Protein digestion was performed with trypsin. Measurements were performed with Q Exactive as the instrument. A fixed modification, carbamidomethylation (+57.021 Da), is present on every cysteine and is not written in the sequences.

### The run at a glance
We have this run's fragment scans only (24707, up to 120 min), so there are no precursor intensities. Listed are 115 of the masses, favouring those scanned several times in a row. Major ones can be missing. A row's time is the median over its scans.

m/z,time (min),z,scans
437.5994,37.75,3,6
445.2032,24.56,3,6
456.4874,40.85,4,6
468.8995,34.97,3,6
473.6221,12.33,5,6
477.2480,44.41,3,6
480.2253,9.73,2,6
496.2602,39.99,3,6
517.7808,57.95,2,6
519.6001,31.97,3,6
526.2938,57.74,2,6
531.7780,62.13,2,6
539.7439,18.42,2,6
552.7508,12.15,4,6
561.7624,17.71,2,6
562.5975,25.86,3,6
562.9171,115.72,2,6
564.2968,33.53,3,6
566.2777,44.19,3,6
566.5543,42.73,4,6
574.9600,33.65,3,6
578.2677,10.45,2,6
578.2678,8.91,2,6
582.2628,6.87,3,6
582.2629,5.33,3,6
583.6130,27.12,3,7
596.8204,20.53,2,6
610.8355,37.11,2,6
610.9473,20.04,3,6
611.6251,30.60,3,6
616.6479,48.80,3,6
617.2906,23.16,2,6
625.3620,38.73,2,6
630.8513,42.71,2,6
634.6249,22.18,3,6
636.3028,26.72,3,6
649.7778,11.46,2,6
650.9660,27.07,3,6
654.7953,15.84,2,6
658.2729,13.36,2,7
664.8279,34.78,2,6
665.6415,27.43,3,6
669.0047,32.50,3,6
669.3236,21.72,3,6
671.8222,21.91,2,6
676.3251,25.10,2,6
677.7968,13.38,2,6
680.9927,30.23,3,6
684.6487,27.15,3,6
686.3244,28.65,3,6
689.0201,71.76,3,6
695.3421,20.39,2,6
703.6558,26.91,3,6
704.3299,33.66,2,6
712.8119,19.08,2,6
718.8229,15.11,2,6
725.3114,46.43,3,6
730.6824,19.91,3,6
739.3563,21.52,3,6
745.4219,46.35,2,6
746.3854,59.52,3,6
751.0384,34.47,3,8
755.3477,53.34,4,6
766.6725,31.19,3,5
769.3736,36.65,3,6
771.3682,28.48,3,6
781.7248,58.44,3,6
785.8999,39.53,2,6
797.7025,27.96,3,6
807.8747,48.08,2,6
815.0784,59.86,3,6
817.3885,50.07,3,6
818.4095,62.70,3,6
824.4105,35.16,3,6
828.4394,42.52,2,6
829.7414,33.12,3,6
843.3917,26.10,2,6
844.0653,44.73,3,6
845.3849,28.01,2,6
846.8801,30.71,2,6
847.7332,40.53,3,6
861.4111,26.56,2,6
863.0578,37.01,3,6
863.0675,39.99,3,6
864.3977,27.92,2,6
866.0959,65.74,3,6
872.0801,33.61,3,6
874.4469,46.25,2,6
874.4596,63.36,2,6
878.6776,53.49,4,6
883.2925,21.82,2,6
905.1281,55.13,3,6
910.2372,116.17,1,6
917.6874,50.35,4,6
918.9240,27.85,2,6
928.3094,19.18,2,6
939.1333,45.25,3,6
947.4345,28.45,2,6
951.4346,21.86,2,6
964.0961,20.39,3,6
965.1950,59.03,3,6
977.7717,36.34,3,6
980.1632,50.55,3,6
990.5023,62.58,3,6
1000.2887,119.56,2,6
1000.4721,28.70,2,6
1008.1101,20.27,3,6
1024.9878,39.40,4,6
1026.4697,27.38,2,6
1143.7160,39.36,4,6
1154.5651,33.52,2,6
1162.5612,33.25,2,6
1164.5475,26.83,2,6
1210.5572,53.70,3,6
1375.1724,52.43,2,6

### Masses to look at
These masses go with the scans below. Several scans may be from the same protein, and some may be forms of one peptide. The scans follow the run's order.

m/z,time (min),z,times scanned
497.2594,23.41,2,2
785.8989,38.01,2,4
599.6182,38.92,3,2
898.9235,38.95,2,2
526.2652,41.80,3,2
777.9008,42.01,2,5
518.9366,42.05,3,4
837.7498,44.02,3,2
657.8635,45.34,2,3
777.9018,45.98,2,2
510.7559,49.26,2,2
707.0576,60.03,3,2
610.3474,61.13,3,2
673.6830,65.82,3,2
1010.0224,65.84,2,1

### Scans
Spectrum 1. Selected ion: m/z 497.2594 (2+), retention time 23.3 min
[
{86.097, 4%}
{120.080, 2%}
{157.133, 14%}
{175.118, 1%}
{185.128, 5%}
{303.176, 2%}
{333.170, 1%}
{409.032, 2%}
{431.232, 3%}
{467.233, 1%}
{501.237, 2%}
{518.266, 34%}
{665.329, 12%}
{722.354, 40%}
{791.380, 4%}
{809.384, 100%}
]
Proposed peptide: ALSGFSQQR
Confidence: 99%
Explained peaks:
809.38: y7
722.35: y6
518.27: y4
157.13: a2
665.33: y5
185.13: b2
791.38: y7-H2O
86.10: Imm-L/I
431.23: y3
303.18: y2
501.24: y4-NH3
120.08: Imm-F
333.17: y5 2+
175.12: y1

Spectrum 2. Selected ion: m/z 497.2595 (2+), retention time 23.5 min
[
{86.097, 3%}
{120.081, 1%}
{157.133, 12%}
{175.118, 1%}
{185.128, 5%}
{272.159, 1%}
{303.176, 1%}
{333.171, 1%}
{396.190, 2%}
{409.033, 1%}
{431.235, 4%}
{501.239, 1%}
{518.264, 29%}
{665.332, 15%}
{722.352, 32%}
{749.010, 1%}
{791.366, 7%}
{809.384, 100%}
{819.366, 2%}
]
Same precursor as scan 1 and at about the same time. Shared peaks include scan 1's y1, y2, y3, y4, y5, y5 2+, y6 and y7.
Proposed peptide: ALSGFSQQR
Confidence: 99%
Explained peaks:
809.38: y7
722.35: y6
518.26: y4
665.33: y5
157.13: a2
185.13: b2
431.24: y3
86.10: Imm-L/I
396.19: y7-H2O 2+
333.17: y5 2+
303.18: y2
120.08: Imm-F
501.24: y4-NH3
272.16: b3
175.12: y1

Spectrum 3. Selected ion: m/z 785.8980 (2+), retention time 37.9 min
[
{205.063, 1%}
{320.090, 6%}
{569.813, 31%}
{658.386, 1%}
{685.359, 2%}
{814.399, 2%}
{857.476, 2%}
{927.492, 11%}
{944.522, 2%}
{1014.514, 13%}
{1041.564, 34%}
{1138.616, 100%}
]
Proposed peptide: M[Oxidation]GDLPPSAGAQLEIR
Confidence: 99%
Explained peaks:
1138.62: y11
1041.56: y10
569.81: y11 2+
927.49: y9-NH3
320.09: b3
857.48: y8
205.06: b2
658.39: y5

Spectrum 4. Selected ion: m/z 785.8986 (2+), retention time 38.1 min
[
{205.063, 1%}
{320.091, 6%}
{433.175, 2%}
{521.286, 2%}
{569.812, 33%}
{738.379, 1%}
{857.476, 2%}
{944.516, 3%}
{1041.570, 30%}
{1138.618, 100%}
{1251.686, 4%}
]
Same precursor as scan 3 and at about the same time. Shared peaks include that scan's b2, b3, y8, y10, y11 and y11 2+.
Proposed peptide: M[Oxidation]GDLPPSAGAQLEIR
Confidence: 90%
Explained peaks:
1138.62: y11
569.81: y11 2+
1041.57: y10
320.09: b3
1251.69: y12
944.52: y9
521.29: y10 2+
857.48: y8
433.18: b4
205.06: b2

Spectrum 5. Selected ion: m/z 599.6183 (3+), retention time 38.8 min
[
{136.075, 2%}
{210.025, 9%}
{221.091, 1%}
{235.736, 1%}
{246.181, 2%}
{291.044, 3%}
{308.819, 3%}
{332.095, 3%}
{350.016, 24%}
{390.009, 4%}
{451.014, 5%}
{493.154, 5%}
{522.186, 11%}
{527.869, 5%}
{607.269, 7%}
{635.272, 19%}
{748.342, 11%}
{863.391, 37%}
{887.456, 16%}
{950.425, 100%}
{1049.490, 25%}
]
Proposed peptide: IEDNYIVSGDDCVAVK
Confidence: 75%
Alternatives: LEDNYIVSGDDCVAVK (10%)
Explained peaks (best match):
950.43: y9
863.39: y8
1049.49: y10
635.27: b5
522.19: internal EDNY
607.27: a5
136.08: Imm-Y
246.18: y2

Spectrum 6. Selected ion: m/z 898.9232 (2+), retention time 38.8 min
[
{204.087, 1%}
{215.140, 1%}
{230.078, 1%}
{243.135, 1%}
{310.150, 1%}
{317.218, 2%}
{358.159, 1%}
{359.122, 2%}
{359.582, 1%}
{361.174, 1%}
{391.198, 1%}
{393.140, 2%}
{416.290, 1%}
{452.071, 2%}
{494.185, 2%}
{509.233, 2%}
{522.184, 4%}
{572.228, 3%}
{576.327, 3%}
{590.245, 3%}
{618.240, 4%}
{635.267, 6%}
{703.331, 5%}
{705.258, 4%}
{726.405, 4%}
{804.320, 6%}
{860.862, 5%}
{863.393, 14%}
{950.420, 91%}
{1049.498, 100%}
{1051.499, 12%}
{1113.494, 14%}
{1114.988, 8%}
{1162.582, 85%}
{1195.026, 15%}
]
Proposed peptide: IEDNYIVSGDDCVAVK
Confidence: 85%
Alternatives: LEDNYIVSGDDCVAVK (15%)
Explained peaks (best match):
1049.50: y10
950.42: y9
1162.58: y11
863.39: y8
635.27: b5
522.18: internal EDNY
618.24: b5-NH3
576.33: y5
359.12: internal EDN
393.14: internal DNY
317.22: y3
416.29: y4
391.20: internal NYI
215.14: a2
243.14: b2
358.16: b3
230.08: internal DN

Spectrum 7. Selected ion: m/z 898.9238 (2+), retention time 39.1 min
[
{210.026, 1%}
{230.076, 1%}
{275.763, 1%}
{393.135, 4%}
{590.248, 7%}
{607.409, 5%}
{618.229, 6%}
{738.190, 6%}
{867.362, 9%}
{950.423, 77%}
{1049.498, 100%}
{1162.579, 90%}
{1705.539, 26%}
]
The same precursor as scan 6 and at about the same time. The peaks in common include scan 6's y9, y10 and y11.
Proposed peptide: IEDNYIVSGDDCVAVK
Confidence: 50%
Alternatives: LEDNYIVSGDDCVAVK (10%); something else (40%)
Explained peaks (best match):
1049.50: y10
1162.58: y11
950.42: y9
618.23: b5-NH3
230.08: internal DN

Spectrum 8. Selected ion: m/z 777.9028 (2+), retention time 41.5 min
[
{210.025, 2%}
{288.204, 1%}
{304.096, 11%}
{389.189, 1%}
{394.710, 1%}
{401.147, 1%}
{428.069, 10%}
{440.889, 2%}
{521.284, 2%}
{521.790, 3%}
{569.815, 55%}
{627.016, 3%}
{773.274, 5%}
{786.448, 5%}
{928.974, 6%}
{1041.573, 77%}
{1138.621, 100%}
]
Relative to scan 3, the neutral mass is about 15.99 Da lighter. Shared peaks include scan 3's y10, y11 and y11 2+. Shifted by that mass: that scan's b3 to 304.10.
Proposed peptide: MGDLPPSAGAQLEIR
Confidence: 90%
Explained peaks:
1138.62: y11
1041.57: y10
569.82: y11 2+
304.10: b3
786.45: y7
521.28: y10 2+
288.20: y2

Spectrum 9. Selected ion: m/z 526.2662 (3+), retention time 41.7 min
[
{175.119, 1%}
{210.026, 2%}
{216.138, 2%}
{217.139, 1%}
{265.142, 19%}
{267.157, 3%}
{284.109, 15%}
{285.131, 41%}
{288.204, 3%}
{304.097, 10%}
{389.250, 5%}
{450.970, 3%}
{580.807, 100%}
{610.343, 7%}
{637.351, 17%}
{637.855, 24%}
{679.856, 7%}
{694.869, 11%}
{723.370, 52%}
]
Proposed peptide: MGDLPPSAGAQLEIR, carrying a sodium ion in place of a proton (+21.982 Da) at an undetermined site
Confidence: 40%
Alternatives: something else (60%)
Explained peaks:
580.81: y11 2+
723.37: y14 2+
637.86: y12 2+ 13C
637.35: y12 2+
694.87: y13 2+
304.10: b3
288.20: y2
175.12: y1

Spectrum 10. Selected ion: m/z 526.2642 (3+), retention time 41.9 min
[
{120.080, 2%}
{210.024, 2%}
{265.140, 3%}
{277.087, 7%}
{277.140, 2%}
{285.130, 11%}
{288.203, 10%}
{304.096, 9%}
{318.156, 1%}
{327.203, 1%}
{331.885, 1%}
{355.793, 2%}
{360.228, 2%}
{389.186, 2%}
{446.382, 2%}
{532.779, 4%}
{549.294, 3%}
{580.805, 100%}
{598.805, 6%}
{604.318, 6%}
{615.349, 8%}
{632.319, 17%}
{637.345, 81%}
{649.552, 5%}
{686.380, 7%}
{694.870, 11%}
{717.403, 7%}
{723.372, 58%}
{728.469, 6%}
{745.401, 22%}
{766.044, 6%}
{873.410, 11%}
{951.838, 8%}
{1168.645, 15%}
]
Proposed peptide: MGDLPPSAGAQLEIR with a sodium ion in place of a proton (+21.982 Da) (unlocalised)
Confidence: 35%
Alternatives: something else (65%)
Explained peaks:
580.81: y11 2+
637.35: y12 2+
723.37: y14 2+
288.20: y2
304.10: b3

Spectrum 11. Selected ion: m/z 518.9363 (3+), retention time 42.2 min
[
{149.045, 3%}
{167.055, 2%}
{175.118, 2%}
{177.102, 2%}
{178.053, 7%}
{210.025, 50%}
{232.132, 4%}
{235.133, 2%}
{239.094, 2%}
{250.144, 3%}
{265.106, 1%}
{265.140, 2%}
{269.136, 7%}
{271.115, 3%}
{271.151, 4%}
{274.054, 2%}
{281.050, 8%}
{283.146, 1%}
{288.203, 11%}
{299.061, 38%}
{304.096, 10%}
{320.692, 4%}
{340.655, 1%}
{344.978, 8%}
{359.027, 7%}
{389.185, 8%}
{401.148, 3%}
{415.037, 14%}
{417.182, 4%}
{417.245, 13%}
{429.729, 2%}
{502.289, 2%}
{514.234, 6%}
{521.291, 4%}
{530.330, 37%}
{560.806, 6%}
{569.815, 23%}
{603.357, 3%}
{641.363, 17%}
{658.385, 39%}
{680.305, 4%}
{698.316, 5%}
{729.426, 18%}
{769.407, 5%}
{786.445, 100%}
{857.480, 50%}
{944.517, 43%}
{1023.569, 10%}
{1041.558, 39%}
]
The same neutral mass as scan 8, in a different charge state. The peaks in common include scan 8's b3, y2, y7, y10, y10 2+ and y11 2+.
Proposed peptide: MGDLPPSAGAQLEIR
Confidence: 99%
Explained peaks:
786.45: y7
857.48: y8
944.52: y9
658.39: y5
1041.56: y10
530.33: y4
569.82: y11 2+
729.43: y6
641.36: y5-NH3
417.25: y3
288.20: y2
304.10: b3
1023.57: y10-H2O
389.19: a4
514.23: b5
560.81: y11-H2O 2+
698.32: b7
521.29: y10 2+
417.18: b4
320.69: y5-H2O 2+
680.31: b7-H2O
175.12: y1

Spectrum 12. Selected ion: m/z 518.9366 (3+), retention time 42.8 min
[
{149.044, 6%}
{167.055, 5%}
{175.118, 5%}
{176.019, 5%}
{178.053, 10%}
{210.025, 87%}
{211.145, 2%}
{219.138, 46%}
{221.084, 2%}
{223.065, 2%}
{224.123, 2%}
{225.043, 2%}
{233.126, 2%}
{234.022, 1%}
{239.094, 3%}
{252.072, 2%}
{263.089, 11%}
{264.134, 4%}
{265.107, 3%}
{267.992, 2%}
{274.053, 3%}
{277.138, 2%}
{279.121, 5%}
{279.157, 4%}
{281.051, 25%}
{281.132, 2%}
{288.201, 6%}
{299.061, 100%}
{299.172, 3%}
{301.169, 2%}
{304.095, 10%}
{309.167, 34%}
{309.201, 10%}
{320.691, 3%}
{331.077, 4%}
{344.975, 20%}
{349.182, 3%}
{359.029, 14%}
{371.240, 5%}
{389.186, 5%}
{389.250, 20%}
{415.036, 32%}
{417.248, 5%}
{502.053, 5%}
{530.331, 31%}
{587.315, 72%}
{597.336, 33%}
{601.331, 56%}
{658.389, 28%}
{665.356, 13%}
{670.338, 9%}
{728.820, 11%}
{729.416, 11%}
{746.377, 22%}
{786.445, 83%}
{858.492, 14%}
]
The same precursor as scan 11. Shared peaks include scan 11's b3, y1, y2, y3, y4, y5, y6 and y7.
Proposed peptide: MGDLPPSAGAQLEIR
Confidence: 99%
Explained peaks:
786.45: y7
530.33: y4
658.39: y5
729.42: y6
304.10: b3
288.20: y2
417.25: y3
175.12: y1
320.69: y5-H2O 2+

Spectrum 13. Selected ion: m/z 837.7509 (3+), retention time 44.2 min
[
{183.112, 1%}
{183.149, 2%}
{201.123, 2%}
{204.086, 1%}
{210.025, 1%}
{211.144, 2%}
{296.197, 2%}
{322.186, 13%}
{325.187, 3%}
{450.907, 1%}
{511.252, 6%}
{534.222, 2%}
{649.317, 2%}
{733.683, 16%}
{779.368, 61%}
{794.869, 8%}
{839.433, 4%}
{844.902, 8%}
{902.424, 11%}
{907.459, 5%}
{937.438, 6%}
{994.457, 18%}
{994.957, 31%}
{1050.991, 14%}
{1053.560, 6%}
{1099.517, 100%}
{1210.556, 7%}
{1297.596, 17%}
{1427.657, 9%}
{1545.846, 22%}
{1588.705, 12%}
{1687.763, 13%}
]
Proposed peptide: VTIPLNADVYQSSSEKPSTGDFR
Confidence: 99%
Explained peaks:
1099.52: y20 2+
779.37: y7
994.96: y18 2+ 13C
994.46: y18 2+
1297.60: y12
1050.99: y19 2+
322.19: y2
1687.76: y15
1588.71: y14
794.87: y14 2+
1210.56: y11
511.25: internal PLNAD
937.44: y17 2+
907.46: y8
325.19: internal PLN
296.20: b3-H2O
649.32: y12 2+
183.15: internal IP-CO
201.12: b2
211.14: internal IP
183.11: b2-H2O

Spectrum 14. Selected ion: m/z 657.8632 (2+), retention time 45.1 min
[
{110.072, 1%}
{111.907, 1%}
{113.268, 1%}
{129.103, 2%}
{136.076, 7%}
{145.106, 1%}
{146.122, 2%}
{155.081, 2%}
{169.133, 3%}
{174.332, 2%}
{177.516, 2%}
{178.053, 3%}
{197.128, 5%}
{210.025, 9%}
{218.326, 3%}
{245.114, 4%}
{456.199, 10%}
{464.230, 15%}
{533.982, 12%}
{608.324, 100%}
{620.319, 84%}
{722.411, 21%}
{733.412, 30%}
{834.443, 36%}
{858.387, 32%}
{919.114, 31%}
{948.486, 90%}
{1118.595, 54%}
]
Proposed peptide: VPGLNTLGVSMAR
Confidence: 99%
Explained peaks:
608.32: y12 2+
948.49: y9
620.32: y6
1118.60: y11
834.44: y8
733.41: y7
464.23: y4
197.13: b2
169.13: a2
155.08: internal PG

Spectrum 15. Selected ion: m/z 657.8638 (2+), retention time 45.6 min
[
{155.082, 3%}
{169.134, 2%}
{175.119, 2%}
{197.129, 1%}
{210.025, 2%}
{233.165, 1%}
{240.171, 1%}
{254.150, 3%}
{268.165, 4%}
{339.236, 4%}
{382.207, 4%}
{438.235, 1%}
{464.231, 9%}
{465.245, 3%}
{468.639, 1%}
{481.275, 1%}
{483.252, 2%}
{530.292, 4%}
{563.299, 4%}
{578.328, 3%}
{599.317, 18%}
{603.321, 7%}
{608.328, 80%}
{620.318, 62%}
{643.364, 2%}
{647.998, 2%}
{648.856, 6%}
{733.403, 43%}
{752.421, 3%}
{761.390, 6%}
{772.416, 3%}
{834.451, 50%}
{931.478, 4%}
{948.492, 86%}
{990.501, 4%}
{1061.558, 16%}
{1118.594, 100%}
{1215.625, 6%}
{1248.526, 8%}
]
Same precursor as scan 14. Shared peaks include that scan's b2, y4, y6, y7, y8, y9, y11 and y12 2+.
Proposed peptide: VPGLNTLGVSMAR
Confidence: 99%
Explained peaks:
1118.59: y11
948.49: y9
608.33: y12 2+
620.32: y6
834.45: y8
733.40: y7
599.32: y12-H2O 2+
464.23: y4
648.86: parent-H2O 2+
268.17: internal PGL
931.48: y9-NH3
563.30: y5
382.21: internal PGLN
752.42: b8
254.15: b3
155.08: internal PG
175.12: y1
169.13: a2
481.28: b5
197.13: b2

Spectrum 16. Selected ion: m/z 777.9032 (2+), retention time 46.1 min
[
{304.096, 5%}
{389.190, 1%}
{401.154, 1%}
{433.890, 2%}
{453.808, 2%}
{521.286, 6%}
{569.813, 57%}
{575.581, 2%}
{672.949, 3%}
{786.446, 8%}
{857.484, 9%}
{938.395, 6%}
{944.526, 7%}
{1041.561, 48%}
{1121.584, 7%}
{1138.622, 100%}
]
Same precursor as scan 8, but 5 min later. Recurring here: that scan's b3, y7, y10, y10 2+, y11 and y11 2+.
Proposed peptide: MGDLPPSAGAQLEIR
Confidence: 90%
Explained peaks:
1138.62: y11
569.81: y11 2+
1041.56: y10
857.48: y8
786.45: y7
1121.58: y11-NH3
521.29: y10 2+
304.10: b3

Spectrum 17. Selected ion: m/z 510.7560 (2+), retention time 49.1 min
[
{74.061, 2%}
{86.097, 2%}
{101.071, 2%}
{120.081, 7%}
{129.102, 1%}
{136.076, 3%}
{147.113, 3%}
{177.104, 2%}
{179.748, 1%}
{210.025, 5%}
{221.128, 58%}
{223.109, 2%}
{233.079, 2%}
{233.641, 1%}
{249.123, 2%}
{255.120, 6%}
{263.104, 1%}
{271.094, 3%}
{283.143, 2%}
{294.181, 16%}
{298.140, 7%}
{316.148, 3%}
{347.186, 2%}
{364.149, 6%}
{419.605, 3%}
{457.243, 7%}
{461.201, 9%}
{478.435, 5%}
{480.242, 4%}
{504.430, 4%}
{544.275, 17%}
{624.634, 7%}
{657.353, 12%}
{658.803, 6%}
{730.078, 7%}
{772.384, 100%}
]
Proposed peptide: TFDLSYFK
Confidence: 99%
Explained peaks:
772.38: y6
221.13: a2
544.28: y4
294.18: y2
657.35: y5
457.24: y3
298.14: internal DLS-H2O
120.08: Imm-F
364.15: b3
316.15: internal DLS
147.11: y1
136.08: Imm-Y
249.12: b2
74.06: a1
86.10: Imm-L/I
263.10: internal FD
129.10: y1-H2O

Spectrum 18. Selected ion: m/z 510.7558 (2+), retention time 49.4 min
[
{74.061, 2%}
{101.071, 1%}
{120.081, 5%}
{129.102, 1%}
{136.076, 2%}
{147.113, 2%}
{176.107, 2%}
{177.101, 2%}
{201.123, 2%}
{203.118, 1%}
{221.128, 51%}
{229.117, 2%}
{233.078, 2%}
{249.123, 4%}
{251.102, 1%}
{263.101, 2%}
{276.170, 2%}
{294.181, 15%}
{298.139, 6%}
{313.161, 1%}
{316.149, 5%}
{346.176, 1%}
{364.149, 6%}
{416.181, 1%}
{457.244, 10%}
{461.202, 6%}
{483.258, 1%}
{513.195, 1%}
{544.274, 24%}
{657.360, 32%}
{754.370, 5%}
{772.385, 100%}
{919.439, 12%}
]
The same precursor as scan 17 and at about the same time. The peaks in common include that scan's b2, b3, y1, y2, y3, y4, y5 and y6.
Proposed peptide: TFDLSYFK
Confidence: 99%
Explained peaks:
772.39: y6
221.13: a2
657.36: y5
544.27: y4
294.18: y2
457.24: y3
364.15: b3
298.14: internal DLS-H2O
120.08: Imm-F
316.15: internal DLS
754.37: y6-H2O
249.12: b2
263.10: internal FD
229.12: internal DL
147.11: y1
201.12: internal LS
136.08: Imm-Y
276.17: y2-H2O
74.06: a1
251.10: internal SY
129.10: y1-H2O

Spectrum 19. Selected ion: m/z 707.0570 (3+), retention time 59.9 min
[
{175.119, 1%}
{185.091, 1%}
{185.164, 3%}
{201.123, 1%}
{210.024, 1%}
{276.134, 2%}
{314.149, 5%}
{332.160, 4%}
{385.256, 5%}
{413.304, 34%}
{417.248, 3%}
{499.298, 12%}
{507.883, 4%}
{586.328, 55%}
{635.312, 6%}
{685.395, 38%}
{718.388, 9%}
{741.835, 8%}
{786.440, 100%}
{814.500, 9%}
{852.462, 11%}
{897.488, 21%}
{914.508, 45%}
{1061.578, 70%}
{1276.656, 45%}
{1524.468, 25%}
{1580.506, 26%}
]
Proposed peptide: VLPSFISVSQFQTVSNPLR
Confidence: 99%
Explained peaks:
786.44: y7
1061.58: y9
586.33: y5
1276.66: y11
914.51: y8
685.40: y6
897.49: y8-NH3
499.30: y4
385.26: y3
314.15: internal PSF-H2O
332.16: internal PSF
185.16: a2
276.13: internal QF
201.12: internal IS
185.09: internal PS
175.12: y1

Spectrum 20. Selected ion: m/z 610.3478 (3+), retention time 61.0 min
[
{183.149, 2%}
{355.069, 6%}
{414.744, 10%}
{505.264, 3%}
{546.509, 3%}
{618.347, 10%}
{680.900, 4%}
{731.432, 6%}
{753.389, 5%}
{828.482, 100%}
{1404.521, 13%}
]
Proposed peptide: ALTSISSELVPLLTAEGK
Confidence: 35%
Alternatives: something else (65%)
Source protein: Secreted 5'-nucleotidase (CMN_01095, A0AAI8ZHI1), if the peptide is right
Explained peaks:
828.48: y8
618.35: y6
414.74: y8 2+
731.43: y7
505.26: y5

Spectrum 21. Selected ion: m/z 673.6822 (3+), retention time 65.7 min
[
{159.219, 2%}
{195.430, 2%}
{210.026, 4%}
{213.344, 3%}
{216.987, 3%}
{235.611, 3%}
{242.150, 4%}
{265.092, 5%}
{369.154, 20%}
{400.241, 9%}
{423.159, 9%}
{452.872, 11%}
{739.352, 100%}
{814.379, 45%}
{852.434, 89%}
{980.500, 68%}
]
Proposed peptide: LPEPDFNLIQLNTMFAR
Confidence: 60%
Alternatives: something else (40%)
Explained peaks:
739.35: y6
852.43: y7
980.50: y8
242.15: internal IQ

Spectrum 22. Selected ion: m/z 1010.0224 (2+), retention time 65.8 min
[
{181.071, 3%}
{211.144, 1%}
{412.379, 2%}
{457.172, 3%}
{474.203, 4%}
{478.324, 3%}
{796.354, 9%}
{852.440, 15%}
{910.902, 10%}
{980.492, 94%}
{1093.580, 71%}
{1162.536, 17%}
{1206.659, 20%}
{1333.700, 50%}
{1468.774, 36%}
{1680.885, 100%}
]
Proposed peptide: LPEPDFNLIQLNTMFAR
Confidence: 90%
Explained peaks:
980.49: y8
1093.58: y9
1206.66: y10
852.44: y7
796.35: b7-NH3
211.14: b2

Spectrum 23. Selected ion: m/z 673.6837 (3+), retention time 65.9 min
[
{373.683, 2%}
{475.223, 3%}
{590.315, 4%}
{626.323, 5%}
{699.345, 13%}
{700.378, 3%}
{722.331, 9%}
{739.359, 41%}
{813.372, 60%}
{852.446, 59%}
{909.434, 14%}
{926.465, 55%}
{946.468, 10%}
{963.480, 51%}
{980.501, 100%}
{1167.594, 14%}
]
Proposed peptide: LPEPDFNLIQLNTMFAR
Confidence: 90%
Explained peaks:
980.50: y8
813.37: b7
852.45: y7
926.47: b8
963.48: y8-NH3
739.36: y6
909.43: b8-NH3
1167.59: b10
699.35: b6
722.33: y6-NH3

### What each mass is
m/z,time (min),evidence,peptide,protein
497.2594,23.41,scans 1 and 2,ALSGFSQQR,-
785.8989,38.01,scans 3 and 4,M[Oxidation]GDLPPSAGAQLEIR,-
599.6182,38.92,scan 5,IEDNYIVSGDDCVAVK (I or L uncertain),-
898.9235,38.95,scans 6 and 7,IEDNYIVSGDDCVAVK,-
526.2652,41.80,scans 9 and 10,"MGDLPPSAGAQLEIR and a sodium ion in place of a proton (+21.982 Da), position not fixed by the fragments (only a guess)",-
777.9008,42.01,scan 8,MGDLPPSAGAQLEIR,-
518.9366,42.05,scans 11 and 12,MGDLPPSAGAQLEIR,-
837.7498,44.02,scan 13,VTIPLNADVYQSSSEKPSTGDFR,-
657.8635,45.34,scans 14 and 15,VPGLNTLGVSMAR,-
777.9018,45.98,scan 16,MGDLPPSAGAQLEIR,-
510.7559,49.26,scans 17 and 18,TFDLSYFK,-
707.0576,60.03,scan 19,VLPSFISVSQFQTVSNPLR,-
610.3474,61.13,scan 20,ALTSISSELVPLLTAEGK (only a guess),"Secreted 5'-nucleotidase (A0AAI8ZHI1), if the peptide is right"
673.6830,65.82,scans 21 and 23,LPEPDFNLIQLNTMFAR,-
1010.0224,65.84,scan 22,LPEPDFNLIQLNTMFAR,-